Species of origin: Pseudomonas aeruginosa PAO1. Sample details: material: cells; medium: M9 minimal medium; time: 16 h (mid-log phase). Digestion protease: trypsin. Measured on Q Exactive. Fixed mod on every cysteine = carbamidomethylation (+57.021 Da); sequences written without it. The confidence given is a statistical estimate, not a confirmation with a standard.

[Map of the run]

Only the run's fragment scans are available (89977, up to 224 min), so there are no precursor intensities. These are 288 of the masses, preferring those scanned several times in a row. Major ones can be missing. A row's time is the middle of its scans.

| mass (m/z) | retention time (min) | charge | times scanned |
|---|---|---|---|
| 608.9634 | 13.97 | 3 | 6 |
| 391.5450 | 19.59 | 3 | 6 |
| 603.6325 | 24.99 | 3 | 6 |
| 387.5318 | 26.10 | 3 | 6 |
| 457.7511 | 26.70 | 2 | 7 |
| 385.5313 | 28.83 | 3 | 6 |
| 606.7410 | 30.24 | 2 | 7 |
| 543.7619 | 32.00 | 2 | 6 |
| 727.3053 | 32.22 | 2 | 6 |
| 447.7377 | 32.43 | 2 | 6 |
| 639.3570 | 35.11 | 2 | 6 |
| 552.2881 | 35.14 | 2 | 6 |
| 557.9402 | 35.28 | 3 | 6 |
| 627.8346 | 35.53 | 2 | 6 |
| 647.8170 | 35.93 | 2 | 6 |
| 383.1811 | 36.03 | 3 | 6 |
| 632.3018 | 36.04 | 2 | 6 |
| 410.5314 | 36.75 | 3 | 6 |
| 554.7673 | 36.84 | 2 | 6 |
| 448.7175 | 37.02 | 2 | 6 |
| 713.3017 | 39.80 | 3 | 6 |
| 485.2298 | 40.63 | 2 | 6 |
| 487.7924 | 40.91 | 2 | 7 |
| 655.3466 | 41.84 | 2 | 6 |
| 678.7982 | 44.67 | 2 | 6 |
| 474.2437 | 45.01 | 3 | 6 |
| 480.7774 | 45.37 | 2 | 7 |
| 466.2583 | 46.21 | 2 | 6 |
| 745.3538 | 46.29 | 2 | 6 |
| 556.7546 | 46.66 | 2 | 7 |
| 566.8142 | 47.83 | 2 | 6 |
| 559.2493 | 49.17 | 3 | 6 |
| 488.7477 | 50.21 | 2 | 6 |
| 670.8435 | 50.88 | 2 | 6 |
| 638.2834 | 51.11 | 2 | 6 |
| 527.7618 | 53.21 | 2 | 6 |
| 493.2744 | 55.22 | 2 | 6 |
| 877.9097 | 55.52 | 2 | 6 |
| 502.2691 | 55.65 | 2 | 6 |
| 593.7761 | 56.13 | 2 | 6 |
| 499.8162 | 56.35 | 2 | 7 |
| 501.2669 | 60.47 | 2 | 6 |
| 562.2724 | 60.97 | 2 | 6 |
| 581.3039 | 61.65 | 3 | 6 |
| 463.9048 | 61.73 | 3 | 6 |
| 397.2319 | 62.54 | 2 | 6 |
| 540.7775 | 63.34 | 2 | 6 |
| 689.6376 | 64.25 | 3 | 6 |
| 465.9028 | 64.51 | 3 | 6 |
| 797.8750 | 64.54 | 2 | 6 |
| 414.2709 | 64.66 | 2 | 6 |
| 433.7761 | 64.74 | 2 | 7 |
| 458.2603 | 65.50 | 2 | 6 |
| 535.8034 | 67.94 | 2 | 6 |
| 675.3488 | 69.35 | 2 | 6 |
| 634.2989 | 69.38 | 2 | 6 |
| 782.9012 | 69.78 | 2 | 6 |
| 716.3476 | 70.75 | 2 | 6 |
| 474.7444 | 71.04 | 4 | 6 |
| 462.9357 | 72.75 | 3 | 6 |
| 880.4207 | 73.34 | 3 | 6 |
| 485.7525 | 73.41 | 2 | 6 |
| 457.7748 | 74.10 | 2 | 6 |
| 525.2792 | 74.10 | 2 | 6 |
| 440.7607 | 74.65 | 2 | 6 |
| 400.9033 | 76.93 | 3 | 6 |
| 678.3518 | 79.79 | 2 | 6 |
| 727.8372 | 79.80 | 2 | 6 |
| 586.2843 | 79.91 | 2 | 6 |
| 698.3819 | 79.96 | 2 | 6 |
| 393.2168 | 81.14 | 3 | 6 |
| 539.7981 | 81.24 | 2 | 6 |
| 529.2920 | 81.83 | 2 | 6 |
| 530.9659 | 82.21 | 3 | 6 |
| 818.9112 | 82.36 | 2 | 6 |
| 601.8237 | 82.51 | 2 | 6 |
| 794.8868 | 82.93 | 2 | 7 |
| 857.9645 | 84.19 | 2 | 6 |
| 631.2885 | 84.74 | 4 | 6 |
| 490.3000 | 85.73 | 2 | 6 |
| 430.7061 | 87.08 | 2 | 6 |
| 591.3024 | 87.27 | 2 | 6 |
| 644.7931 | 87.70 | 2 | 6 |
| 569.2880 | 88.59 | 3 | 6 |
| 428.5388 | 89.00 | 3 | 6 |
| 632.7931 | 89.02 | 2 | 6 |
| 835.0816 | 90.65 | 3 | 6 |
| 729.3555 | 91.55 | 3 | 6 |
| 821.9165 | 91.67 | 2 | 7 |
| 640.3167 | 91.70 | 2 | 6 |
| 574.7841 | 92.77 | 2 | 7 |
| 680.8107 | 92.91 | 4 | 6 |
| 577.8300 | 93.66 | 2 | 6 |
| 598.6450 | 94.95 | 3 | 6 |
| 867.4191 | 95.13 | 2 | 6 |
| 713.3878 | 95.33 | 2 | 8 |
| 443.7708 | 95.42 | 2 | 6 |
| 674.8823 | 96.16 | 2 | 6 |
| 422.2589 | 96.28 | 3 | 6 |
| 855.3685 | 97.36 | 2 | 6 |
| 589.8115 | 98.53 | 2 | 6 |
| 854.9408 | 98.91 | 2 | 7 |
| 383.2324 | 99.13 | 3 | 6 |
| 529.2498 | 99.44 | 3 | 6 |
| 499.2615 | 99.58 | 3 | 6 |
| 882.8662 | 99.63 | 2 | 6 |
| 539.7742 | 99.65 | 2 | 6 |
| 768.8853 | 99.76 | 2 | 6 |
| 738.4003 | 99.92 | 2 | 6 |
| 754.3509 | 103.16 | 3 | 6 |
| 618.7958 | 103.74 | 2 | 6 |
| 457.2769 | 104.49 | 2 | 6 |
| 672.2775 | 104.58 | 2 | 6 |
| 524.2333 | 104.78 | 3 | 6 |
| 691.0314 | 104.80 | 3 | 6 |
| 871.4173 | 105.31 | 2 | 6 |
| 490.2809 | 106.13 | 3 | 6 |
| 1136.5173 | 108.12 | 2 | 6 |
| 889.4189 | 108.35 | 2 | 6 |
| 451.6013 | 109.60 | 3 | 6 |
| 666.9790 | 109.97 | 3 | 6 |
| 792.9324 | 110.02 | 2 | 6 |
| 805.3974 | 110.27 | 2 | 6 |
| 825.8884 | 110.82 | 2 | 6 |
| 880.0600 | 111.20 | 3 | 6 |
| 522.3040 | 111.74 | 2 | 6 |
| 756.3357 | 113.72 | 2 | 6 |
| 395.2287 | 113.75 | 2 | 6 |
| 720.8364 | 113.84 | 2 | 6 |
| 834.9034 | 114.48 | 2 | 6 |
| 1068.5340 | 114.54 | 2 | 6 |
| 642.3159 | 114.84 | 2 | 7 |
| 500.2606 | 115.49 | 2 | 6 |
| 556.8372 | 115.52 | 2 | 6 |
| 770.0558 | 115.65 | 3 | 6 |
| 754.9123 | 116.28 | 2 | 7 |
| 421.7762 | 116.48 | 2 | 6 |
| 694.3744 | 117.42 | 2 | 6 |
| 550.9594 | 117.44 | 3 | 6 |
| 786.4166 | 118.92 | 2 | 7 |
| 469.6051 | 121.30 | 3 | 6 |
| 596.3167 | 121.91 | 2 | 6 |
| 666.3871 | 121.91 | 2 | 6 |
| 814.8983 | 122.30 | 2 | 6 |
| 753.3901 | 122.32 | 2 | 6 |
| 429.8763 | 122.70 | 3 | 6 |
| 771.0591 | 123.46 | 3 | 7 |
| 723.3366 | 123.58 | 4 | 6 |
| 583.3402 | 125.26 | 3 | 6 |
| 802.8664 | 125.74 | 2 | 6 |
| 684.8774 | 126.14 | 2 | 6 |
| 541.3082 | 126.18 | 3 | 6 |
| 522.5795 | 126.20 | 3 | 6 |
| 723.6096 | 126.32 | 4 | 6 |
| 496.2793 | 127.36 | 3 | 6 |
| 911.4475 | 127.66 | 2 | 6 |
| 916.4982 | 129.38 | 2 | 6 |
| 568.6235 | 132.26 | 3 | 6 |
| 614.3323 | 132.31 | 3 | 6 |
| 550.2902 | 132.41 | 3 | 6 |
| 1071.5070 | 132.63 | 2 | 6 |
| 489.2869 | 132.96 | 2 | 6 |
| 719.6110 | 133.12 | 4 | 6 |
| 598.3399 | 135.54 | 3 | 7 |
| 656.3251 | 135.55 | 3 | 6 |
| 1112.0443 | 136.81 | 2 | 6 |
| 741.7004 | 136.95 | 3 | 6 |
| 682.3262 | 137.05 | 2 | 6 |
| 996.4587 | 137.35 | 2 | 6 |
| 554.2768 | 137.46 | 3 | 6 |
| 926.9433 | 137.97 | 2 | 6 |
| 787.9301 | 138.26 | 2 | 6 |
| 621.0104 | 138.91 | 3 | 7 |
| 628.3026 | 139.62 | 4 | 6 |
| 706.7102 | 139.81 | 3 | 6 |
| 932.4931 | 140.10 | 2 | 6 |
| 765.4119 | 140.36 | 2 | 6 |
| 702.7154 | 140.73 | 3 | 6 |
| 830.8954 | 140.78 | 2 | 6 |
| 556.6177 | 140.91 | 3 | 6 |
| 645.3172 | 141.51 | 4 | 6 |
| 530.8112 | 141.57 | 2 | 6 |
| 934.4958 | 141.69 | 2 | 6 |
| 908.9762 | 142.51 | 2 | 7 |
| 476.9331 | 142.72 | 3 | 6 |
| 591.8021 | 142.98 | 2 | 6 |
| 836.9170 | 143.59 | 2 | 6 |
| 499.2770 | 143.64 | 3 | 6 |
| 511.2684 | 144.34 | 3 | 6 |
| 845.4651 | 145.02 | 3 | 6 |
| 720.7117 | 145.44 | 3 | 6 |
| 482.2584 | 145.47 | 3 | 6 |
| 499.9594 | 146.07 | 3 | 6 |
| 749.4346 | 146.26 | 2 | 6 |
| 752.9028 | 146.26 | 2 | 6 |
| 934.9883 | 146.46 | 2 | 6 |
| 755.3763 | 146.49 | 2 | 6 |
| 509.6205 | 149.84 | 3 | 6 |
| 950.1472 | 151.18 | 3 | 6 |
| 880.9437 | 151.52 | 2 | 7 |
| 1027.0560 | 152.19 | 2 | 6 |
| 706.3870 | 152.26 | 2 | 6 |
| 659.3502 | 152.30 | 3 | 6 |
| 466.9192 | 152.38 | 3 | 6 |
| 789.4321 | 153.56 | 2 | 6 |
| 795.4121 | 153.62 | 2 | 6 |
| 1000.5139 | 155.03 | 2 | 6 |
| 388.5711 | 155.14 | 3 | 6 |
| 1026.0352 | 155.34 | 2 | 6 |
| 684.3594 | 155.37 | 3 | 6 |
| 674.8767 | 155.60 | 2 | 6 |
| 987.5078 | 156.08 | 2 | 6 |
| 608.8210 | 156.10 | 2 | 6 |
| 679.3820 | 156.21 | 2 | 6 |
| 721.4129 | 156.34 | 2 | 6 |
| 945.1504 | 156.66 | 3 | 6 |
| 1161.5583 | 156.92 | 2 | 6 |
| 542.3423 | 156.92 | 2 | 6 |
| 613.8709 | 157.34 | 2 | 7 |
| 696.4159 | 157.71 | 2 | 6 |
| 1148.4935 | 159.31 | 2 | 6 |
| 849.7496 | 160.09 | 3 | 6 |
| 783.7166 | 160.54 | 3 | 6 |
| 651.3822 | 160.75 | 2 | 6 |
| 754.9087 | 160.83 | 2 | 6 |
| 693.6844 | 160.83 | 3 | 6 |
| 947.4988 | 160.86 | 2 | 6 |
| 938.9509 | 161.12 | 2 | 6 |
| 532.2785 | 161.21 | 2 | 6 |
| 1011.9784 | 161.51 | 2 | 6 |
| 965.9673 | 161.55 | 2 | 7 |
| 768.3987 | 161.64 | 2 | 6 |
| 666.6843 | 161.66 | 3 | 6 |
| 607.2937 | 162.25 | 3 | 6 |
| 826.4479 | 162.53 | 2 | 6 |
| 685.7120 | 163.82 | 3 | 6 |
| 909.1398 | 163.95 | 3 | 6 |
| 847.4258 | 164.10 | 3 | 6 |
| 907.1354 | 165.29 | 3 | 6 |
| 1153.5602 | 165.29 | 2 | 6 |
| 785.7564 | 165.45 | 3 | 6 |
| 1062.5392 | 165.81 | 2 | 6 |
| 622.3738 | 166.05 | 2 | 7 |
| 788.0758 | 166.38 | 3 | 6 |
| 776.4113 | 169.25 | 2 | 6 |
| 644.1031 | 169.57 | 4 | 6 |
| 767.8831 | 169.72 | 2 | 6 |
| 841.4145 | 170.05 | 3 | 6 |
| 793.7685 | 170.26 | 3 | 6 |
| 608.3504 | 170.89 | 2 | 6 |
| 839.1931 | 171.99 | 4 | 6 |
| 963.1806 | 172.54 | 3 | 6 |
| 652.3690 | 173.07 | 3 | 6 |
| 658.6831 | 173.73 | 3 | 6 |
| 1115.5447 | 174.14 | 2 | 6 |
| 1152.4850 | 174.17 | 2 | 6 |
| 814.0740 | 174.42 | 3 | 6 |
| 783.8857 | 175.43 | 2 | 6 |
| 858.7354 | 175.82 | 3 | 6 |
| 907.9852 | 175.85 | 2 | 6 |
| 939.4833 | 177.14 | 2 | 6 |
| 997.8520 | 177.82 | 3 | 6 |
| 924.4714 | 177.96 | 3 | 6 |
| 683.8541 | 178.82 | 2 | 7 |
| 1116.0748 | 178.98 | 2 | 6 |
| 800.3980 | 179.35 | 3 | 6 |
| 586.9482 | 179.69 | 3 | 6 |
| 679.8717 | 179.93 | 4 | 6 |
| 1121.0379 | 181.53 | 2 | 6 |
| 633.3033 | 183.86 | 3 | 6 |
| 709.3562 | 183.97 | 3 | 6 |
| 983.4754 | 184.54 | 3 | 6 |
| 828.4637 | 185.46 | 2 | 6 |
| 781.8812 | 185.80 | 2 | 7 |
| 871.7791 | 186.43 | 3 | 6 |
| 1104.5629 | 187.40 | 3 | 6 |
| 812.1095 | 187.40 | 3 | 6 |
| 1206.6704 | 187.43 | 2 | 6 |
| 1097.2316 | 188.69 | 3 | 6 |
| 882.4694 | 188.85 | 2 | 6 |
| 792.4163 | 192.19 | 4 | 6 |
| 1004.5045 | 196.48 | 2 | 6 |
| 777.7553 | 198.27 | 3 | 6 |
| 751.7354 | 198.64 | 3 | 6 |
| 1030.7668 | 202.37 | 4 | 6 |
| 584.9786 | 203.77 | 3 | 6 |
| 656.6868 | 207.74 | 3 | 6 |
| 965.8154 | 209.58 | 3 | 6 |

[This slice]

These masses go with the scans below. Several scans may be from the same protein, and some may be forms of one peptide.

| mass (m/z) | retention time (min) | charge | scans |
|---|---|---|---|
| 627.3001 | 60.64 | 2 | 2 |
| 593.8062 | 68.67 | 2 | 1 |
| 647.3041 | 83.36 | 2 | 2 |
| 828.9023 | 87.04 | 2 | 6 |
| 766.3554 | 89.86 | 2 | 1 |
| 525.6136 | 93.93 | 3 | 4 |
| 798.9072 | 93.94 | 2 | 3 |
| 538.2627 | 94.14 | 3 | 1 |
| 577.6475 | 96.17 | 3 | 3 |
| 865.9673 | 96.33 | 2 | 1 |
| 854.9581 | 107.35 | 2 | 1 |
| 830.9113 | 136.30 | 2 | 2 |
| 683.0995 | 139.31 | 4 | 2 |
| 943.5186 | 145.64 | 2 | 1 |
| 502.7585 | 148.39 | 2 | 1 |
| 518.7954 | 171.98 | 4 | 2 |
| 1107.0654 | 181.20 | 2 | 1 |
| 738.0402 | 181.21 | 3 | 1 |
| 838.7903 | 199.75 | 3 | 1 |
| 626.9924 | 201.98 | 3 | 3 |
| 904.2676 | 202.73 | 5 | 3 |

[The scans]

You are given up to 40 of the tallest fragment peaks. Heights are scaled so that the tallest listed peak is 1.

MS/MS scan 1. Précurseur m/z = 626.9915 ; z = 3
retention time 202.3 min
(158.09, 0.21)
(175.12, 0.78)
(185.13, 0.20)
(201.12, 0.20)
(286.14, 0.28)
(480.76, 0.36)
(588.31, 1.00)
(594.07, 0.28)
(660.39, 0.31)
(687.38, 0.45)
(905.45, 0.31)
Peak identities:
175.12 y1
588.31 y5
687.38 y6
905.45 y8
185.13 b2
158.09 y1-NH3
286.14 internal-DAV
Hits: {"LADAVLYVESMVGNLER": 0.90}

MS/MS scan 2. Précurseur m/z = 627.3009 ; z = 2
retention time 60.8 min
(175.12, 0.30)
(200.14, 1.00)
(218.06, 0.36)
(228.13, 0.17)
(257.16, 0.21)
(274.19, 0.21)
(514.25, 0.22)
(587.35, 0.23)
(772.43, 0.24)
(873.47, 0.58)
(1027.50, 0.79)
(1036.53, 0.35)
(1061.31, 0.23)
Peak identities:
175.12 y1
587.35 y5
772.43 y7
873.47 y8
218.06 b2
Hits: {"GCYTGQEIVAR": 0.99}

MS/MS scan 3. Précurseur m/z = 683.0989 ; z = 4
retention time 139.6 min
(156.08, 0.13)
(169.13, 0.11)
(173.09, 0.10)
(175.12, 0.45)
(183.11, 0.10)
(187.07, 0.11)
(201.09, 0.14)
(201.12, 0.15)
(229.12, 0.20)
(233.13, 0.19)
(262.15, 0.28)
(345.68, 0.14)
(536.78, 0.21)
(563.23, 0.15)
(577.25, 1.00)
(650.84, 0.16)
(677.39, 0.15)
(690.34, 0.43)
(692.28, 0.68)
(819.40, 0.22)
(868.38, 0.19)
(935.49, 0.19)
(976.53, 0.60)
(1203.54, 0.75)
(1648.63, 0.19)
Peak identities:
175.12 y1
262.15 y2
577.25 y5
690.34 y6
345.68 y6^2+
1203.54 y11
229.12 b2
201.12 a2
173.09 internal-TA
187.07 internal-GE
201.09 internal-EA
Hits: {"LDIPRPPSTAIDHLPSEAELGEESR": 0.90}

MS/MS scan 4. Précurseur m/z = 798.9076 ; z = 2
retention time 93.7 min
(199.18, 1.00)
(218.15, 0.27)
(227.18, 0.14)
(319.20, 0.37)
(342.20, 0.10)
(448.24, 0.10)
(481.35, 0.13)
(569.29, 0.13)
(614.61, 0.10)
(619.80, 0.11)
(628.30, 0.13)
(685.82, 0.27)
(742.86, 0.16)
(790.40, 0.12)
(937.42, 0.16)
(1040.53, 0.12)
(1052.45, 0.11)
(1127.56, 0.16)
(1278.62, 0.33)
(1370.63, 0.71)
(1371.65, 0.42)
Peak identities:
218.15 y2
319.20 y3
448.24 y4
1040.53 y9
1127.56 y10
628.30 y11^2+
1370.63 y12
685.82 y12^2+
227.18 b2
342.20 b3
937.42 b8
1278.62 b11
619.80 y11-NH3^2+
199.18 a2
790.40 p-NH3^2+
Hits: {"LIDQSTQEIVETAK + a sodium ion in place of a proton (+21.982 Da) (site open)": 0.90}

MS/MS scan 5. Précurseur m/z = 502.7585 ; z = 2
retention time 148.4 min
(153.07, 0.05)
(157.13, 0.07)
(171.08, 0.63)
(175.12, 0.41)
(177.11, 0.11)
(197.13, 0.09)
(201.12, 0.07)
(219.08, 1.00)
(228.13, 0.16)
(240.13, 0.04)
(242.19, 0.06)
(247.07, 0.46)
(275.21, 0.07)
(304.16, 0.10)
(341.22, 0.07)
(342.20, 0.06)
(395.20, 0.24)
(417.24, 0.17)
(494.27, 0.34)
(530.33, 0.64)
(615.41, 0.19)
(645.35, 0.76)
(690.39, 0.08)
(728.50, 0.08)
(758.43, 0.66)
Peak identities:
175.12 y1
304.16 y2
417.24 y3
530.33 y4
645.35 y5
758.43 y6
247.07 b2
219.08 a2
342.20 internal-LDL
Hits: {"DMLDLIER": 0.99}
Probable second peptide in the scan: HGTVVLTALGGILKK (3+), giving y2 275.21, b4 395.20, b5 494.27, y6 615.41, y7 728.50

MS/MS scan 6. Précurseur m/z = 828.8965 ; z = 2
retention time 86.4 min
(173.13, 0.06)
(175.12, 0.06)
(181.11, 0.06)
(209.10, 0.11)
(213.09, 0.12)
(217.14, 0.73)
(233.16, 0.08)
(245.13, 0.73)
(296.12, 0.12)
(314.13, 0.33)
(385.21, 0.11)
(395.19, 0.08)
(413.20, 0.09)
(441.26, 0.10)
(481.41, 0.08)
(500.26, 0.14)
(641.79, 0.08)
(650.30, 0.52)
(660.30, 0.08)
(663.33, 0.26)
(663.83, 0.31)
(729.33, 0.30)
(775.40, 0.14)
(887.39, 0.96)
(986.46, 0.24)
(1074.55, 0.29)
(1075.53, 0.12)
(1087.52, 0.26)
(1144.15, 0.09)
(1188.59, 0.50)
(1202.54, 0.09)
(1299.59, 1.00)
Peak identities: none made
Hits: unidentified
Some peaks fit a peptide that may have been co-isolated: MLLPDTVGTGGDSHTR (2+), giving y1 175.12, b2 245.13, y4 500.26, y7 729.33, y9 887.39, y10 986.46, y12 1202.54, y13 1299.59

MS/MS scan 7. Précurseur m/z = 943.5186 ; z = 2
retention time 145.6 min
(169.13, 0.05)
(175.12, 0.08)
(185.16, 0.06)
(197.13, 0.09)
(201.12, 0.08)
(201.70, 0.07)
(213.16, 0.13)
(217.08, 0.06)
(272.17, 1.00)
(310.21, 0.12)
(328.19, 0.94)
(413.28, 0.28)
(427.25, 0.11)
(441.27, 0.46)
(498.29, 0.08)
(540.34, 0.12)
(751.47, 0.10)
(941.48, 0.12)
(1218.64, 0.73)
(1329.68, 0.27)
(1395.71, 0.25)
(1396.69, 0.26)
Peak identities:
1218.64 y11
213.16 b2
328.19 b3
441.27 b4
540.34 b5
185.16 a2
413.28 a4
201.12 internal-TV
217.08 internal-TD
Hits: {"VLDIVQPTDKTVDALMK": 0.90}

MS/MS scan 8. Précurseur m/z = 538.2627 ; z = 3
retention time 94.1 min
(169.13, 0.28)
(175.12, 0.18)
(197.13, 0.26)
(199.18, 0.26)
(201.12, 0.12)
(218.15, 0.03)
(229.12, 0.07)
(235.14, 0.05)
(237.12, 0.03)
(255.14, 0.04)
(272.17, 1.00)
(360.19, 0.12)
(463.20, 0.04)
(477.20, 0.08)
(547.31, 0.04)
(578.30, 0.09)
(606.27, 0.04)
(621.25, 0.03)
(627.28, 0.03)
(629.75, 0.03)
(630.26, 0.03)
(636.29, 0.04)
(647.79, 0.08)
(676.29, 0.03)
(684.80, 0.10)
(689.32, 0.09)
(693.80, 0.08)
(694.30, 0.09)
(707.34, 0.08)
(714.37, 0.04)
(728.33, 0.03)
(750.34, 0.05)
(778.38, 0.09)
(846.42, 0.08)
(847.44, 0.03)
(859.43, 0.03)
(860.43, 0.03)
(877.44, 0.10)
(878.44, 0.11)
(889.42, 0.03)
Peak identities:
218.15 y2
547.31 y5
636.29 y11^2+
693.80 y12^2+
750.34 y13^2+
201.12 y2-NH3
627.28 y11-H2O^2+
684.80 y12-H2O^2+
199.18 a2
694.30 y12^2+ isotope
Hits: {"LIDQSTQEIVETAK + a calcium ion in place of two protons (+37.947 Da) (site open)": 0.40, "something else": 0.60}

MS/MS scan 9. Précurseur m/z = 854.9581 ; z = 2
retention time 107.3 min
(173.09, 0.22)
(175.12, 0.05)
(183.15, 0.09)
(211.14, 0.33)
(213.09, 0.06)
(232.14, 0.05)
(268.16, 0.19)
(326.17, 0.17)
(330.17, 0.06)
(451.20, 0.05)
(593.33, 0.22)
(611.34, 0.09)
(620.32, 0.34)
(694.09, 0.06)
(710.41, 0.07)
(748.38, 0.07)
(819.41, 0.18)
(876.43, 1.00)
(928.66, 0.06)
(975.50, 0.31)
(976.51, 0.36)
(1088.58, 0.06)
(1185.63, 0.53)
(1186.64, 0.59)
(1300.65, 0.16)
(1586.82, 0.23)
Peak identities: none made
Hits: unknown

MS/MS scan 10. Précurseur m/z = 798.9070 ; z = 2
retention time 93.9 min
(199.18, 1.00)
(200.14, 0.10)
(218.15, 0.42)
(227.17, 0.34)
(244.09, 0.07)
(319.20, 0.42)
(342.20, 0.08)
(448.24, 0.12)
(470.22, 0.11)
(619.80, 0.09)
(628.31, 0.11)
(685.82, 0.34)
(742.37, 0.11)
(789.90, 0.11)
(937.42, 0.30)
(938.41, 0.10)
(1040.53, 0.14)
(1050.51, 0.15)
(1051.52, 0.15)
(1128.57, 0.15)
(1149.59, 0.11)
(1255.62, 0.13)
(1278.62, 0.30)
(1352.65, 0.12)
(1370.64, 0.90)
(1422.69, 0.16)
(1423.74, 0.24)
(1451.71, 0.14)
The same precursor as scan 4 and at about the same time. Recurring here: that scan's b11, y2, y3, y4, y9, y11^2+, y12 and y12^2+.
Peak identities:
218.15 y2
319.20 y3
448.24 y4
1040.53 y9
1255.62 y11
628.31 y11^2+
1370.64 y12
685.82 y12^2+
742.37 y13^2+
227.17 b2
342.20 b3
937.42 b8
1050.51 b9
1149.59 b10
1278.62 b11
200.14 y2-H2O
619.80 y11-NH3^2+
199.18 a2
789.90 p-H2O^2+
244.09 internal-DQ
1051.52 b9 isotope
Hits: {"LIDQSTQEIVETAK with a sodium ion in place of a proton (+21.982 Da) (unlocalised)": 0.90}

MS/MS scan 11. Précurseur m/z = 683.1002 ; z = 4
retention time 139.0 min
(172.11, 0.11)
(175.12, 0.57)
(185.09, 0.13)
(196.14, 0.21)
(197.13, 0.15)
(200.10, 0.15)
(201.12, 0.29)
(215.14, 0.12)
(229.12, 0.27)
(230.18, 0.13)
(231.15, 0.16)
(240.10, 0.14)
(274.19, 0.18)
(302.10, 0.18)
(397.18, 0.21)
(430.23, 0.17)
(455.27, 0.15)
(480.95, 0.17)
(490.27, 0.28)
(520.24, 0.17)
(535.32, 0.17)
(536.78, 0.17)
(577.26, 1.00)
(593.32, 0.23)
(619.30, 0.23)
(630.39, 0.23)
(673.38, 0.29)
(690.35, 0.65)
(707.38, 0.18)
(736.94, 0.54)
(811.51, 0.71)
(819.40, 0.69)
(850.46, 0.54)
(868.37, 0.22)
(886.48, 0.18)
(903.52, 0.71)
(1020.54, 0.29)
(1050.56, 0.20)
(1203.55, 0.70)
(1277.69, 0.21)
Same precursor as scan 3. Shared peaks include that scan's b2, y1, y5, y6 and y11.
Peak identities:
175.12 y1
520.24 y4
577.26 y5
690.35 y6
1203.55 y11
229.12 b2
707.38 b13^2+
430.23 b8-NH3^2+
201.12 a2
Hits: {"LDIPRPPSTAIDHLPSEAELGEESR": 0.90}

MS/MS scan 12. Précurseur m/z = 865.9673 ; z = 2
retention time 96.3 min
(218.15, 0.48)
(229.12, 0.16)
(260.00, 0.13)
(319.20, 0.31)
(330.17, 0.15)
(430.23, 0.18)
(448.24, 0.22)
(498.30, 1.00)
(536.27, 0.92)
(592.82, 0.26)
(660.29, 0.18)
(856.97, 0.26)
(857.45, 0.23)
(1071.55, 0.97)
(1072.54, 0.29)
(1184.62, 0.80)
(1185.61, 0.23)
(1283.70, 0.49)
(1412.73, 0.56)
Against scan 4, this peptide measures about 134.12 Da heavier. Recurring here: scan 4's y2, y3 and y4. Moved by the same mass: scan 4's b8 to 1071.55 (b9 here), b11 to 1412.73 (b12 here).
Peak identities:
218.15 y2
319.20 y3
448.24 y4
498.30 b4
1071.55 b9
536.27 b9^2+
1184.62 b10
592.82 b10^2+
1283.70 b11
1412.73 b12
430.23 y4-H2O
856.97 p-H2O^2+
857.45 p-NH3^2+
229.12 internal-ID
330.17 internal-VET
Hits: {"RLIDQSTQEIVETAK": 0.90}

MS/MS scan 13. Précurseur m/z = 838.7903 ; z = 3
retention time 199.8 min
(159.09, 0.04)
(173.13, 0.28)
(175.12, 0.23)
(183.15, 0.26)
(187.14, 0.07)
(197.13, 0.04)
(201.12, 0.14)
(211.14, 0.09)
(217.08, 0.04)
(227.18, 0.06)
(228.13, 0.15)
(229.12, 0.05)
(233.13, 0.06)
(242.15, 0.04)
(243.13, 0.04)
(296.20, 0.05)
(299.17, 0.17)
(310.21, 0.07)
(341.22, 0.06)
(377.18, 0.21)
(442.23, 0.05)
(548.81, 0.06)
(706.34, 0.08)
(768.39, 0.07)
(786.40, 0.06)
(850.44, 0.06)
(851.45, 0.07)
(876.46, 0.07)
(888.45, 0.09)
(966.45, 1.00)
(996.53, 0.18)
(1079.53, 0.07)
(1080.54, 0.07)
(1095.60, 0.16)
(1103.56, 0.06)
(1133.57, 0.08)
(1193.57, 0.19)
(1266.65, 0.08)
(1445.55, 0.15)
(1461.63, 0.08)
Peak identities:
175.12 y1
377.18 y3
706.34 y6
966.45 y8
1079.53 y9
1193.57 y10
201.12 b2
786.40 b9
996.53 b11
1095.60 b12
296.20 b3-H2O
768.39 b9-H2O
173.13 a2
183.15 internal-PL-CO
211.14 internal-PL
227.18 internal-LL
228.13 internal-LN
229.12 internal-LD
310.21 internal-PLV
341.22 internal-LLN
1080.54 y9 isotope
Hits: {"ISLGSAEGAPLVLLNLPYTLDSDR": 0.90}

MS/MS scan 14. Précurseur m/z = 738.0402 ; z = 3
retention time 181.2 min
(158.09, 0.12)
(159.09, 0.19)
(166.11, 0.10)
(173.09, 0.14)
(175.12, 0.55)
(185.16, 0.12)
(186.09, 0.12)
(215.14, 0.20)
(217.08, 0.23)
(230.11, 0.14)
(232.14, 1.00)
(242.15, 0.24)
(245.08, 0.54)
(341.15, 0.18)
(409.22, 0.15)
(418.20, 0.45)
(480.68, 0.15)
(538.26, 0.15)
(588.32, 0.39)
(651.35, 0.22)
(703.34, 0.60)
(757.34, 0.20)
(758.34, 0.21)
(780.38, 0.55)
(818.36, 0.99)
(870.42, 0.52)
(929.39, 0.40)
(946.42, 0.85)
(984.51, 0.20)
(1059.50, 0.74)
Peak identities:
175.12 y1
232.14 y2
418.20 y4
588.32 y6
703.34 y7
818.36 y8
946.42 y9
1059.50 y10
757.34 b7
870.42 b8
158.09 y1-NH3
929.39 y9-NH3
242.15 internal-LQ
341.15 internal-PEN
Hits: {"TPENSVELLAVLQDDAVADGR": 0.99}

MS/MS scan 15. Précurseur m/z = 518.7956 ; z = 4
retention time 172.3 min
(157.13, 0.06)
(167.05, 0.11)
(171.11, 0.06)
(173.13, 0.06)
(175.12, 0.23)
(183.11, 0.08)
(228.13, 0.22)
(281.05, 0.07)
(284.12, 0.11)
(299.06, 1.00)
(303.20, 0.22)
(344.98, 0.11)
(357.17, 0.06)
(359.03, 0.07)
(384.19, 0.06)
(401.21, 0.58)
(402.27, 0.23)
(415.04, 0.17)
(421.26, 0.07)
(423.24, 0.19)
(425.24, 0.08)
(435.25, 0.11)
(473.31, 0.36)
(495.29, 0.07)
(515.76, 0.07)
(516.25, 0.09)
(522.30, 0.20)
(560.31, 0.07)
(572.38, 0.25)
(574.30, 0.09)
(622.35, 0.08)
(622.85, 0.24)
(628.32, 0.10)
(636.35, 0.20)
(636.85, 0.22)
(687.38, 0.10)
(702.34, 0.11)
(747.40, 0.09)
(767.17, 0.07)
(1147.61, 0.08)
Peak identities: none made
Hits: unidentified
Some peaks fit a peptide that may have been co-isolated: LTAHVPLHFINEEVAVGVK (4+), giving y3 303.20, y4 402.27, b4 423.24, y5 473.31, b5 522.30, y6 572.38

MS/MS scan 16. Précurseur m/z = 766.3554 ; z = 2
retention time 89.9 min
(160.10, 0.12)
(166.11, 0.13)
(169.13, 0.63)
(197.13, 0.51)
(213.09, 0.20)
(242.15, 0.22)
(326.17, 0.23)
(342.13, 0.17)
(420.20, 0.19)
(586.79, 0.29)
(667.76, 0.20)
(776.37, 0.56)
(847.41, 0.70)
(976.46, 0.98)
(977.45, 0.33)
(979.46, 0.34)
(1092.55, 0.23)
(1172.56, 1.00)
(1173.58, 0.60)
Peak identities:
420.20 y3
776.37 y7
847.41 y8
976.46 y9
586.79 y11^2+
213.09 b2-H2O
342.13 b3-H2O
979.46 b10-H2O
169.13 internal-PV-CO
197.13 internal-PV
242.15 internal-GAL
326.17 internal-EPV
Hits: {"ETEPVEAGALDMNR": 0.90}

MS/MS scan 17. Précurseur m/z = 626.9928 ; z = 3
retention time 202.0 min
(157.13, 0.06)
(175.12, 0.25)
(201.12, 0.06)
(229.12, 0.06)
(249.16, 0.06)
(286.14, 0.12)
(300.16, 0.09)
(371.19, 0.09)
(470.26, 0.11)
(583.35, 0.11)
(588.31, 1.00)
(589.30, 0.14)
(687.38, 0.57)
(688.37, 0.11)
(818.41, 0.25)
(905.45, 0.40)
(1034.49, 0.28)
The same precursor as scan 1 and at about the same time. Shared peaks include scan 1's y1, y5, y6 and y8.
Peak identities:
175.12 y1
588.31 y5
687.38 y6
818.41 y7
905.45 y8
1034.49 y9
300.16 b3
371.19 b4
470.26 b5
583.35 b6
157.13 a2
201.12 internal-VE-CO
229.12 internal-VE
286.14 internal-DAV
Hits: {"LADAVLYVESMVGNLER": 0.99}

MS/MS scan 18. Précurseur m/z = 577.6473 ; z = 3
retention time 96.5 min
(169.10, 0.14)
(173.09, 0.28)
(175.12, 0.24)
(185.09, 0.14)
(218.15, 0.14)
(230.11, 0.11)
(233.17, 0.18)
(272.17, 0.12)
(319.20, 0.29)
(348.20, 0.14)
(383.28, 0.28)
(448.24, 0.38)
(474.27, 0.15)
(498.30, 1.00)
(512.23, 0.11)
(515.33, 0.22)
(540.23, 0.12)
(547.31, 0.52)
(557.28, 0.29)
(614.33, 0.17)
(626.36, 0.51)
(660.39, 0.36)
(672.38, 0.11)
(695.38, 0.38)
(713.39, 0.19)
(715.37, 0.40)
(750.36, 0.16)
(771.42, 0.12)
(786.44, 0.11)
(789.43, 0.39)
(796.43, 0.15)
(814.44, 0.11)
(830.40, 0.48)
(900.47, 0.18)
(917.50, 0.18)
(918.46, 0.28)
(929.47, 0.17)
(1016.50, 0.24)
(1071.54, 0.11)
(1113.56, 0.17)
Same neutral mass as scan 12, in a different charge state and at about the same time. The peaks in common include scan 12's b4, b9, y2, y3 and y4.
Peak identities:
218.15 y2
319.20 y3
448.24 y4
547.31 y5
660.39 y6
789.43 y7
917.50 y8
383.28 b3
498.30 b4
626.36 b5
713.39 b6
814.44 b7
1071.54 b9
771.42 y7-H2O
900.47 y8-NH3
695.38 b6-H2O
348.20 b6-H2O^2+
796.43 b7-H2O
786.44 a7
173.09 internal-TA
230.11 internal-TQ
Hits: {"RLIDQSTQEIVETAK": 0.99}

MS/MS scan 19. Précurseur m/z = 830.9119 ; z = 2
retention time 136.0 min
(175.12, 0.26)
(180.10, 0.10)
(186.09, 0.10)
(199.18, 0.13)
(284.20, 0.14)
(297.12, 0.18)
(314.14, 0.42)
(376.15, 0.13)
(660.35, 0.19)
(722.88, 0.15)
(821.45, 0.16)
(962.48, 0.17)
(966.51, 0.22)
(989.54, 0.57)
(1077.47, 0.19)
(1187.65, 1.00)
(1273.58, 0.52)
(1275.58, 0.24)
Peak identities:
175.12 y1
821.45 y7
989.54 y9
1187.65 y11
186.09 b2
314.14 b3
297.12 b3-NH3
Hits: {"ANQCPTPASIDAFIR": 0.90}

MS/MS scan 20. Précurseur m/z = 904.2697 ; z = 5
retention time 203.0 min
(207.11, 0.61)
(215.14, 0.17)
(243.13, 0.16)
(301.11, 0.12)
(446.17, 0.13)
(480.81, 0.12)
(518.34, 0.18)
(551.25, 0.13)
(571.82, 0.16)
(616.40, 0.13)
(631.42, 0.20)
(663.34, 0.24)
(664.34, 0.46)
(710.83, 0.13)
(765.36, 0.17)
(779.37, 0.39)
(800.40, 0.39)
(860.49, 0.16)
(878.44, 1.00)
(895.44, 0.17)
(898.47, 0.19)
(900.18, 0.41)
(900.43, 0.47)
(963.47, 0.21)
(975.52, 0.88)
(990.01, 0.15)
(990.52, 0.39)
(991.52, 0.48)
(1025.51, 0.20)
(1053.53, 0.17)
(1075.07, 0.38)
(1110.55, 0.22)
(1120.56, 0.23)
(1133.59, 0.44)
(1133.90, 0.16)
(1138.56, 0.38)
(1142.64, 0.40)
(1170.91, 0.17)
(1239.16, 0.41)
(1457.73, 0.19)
Peak identities: none made
Hits: no peptide assigned

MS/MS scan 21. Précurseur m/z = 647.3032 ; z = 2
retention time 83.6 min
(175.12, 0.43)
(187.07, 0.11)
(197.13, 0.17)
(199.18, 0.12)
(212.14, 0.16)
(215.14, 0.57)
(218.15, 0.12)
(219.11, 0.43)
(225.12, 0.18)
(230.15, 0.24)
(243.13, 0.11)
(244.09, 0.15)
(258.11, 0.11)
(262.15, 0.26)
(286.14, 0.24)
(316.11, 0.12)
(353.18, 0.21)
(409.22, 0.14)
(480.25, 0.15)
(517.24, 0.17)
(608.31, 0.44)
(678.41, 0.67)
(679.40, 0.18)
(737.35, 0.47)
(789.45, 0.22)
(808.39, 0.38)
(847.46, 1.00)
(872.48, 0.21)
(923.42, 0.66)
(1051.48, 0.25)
Peak identities:
175.12 y1
262.15 y2
409.22 y3
480.25 y4
608.31 y5
737.35 y6
808.39 y7
923.42 y8
1051.48 y9
243.13 b2
517.24 y9-H2O^2+
225.12 b2-H2O
353.18 b3-H2O
215.14 a2
187.07 internal-DA
219.11 internal-AF
244.09 internal-QD
258.11 internal-EQ
Hits: {"ELQDAEQAFSR": 0.90}

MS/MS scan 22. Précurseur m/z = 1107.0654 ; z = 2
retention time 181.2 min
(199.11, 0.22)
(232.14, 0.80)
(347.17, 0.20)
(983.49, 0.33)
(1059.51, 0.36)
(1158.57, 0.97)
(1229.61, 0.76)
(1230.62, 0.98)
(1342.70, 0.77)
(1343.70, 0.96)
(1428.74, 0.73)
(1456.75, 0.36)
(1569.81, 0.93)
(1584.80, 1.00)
Peak identities:
232.14 y2
347.17 y3
1059.51 y10
1158.57 y11
1229.61 y12
1342.70 y13
199.11 b2
1230.62 y12 isotope
1343.70 y13 isotope
Hits: {"TPENSVELLAVLQDDAVADGR isolated at M+1": 0.90}

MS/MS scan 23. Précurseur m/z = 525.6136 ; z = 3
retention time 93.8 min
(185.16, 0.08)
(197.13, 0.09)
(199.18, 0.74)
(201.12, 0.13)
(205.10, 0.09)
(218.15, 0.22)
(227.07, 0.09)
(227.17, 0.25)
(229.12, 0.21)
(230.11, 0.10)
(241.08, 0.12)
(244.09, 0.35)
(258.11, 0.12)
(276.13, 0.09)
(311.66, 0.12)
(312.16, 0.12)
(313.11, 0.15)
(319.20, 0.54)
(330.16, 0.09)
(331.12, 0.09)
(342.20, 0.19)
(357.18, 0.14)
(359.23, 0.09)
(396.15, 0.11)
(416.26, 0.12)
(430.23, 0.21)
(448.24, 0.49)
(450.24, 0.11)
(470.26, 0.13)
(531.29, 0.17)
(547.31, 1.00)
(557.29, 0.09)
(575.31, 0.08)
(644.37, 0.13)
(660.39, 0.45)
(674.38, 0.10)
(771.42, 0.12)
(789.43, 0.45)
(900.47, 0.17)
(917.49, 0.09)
Relative to scan 10, this peptide measures about 21.98 Da lighter. Shared peaks include that scan's b2, b3, y2, y3 and y4.
Peak identities:
218.15 y2
319.20 y3
448.24 y4
547.31 y5
660.39 y6
789.43 y7
917.49 y8
227.17 b2
342.20 b3
470.26 b4
557.29 b5
201.12 y2-NH3
430.23 y4-H2O
771.42 y7-H2O
900.47 y8-NH3
450.24 y8-H2O^2+
199.18 a2
229.12 internal-ID
230.11 internal-TQ
244.09 internal-DQ
258.11 internal-QE
312.16 internal-VET-H2O
313.11 internal-DQS-H2O
330.16 internal-VET
331.12 internal-DQS
357.18 internal-IDQ
Hits: {"LIDQSTQEIVETAK": 0.99}

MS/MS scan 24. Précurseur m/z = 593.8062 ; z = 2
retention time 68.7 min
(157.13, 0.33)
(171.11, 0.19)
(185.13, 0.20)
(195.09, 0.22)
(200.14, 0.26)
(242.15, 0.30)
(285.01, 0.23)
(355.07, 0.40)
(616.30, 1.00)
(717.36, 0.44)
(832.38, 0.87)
Peak identities:
616.30 y6
717.36 y7
832.38 y8
185.13 b2
242.15 b3
157.13 a2
171.11 internal-LG
Hits: {"ALGIDTPAESGR": 0.90}

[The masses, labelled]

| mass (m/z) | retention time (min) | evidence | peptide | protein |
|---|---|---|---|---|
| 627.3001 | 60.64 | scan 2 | GCYTGQEIVAR | Folate-binding protein (Q9I5H0) |
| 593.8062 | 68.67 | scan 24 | ALGIDTPAESGR | Folate-binding protein (Q9I5H0) |
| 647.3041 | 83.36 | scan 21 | ELQDAEQAFSR | cti |
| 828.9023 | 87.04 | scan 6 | unknown | - |
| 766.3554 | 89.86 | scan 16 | ETEPVEAGALDMNR | cti |
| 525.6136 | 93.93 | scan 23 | LIDQSTQEIVETAK | rpsJ |
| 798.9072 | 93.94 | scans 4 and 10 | LIDQSTQEIVETAK with a sodium ion in place of a proton (+21.982 Da); the site is not settled | rpsJ |
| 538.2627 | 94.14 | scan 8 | LIDQSTQEIVETAK with a calcium ion in place of two protons (+37.947 Da) (unlocalised) (only a guess) | rpsJ, if the peptide is right |
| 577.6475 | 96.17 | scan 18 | RLIDQSTQEIVETAK | rpsJ |
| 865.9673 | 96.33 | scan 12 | RLIDQSTQEIVETAK | rpsJ |
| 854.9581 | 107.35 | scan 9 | unknown | - |
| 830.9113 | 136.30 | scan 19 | ANQCPTPASIDAFIR | cti |
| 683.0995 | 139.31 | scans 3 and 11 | LDIPRPPSTAIDHLPSEAELGEESR | fimL |
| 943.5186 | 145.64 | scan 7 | VLDIVQPTDKTVDALMK | rpsJ |
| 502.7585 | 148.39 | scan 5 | DMLDLIER | fimL |
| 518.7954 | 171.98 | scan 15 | unknown | - |
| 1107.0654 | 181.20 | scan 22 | TPENSVELLAVLQDDAVADGR isolated at M+1 | Folate-binding protein (Q9I5H0) |
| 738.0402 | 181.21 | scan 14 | TPENSVELLAVLQDDAVADGR | Folate-binding protein (Q9I5H0) |
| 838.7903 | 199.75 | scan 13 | ISLGSAEGAPLVLLNLPYTLDSDR | Folate-binding protein (Q9I5H0) |
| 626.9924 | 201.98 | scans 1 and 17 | LADAVLYVESMVGNLER | fimL |
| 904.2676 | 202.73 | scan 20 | unknown | - |

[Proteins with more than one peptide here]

- Scans 1, 3, 5, 11 and 17: 3 peptides of Scaffold protein FimL (fimL, Q9I2S3). These scans cover residues 141-165, 326-333 and 392-408 of its 562 residues.
- Scans 2, 13, 14, 22 and 24: 4 peptides of Folate-binding protein (PA0759, Q9I5H0). These scans cover residues 116-127, 210-220 and 266-310 of its 314 residues.
- Scans 4, 7, 10, 12, 18 and 23: 3 peptides of Small ribosomal subunit protein uS10 (rpsJ, Q9HWD4). These scans cover residues 16-30 and 73-89 of its 103 residues. Scan 8 may belong here too.
- Scans 16, 19 and 21: 3 peptides of Cis/trans isomerase (cti, Q9I2P9). These scans cover residues 141-155, 607-617 and 745-758 of its 762 residues.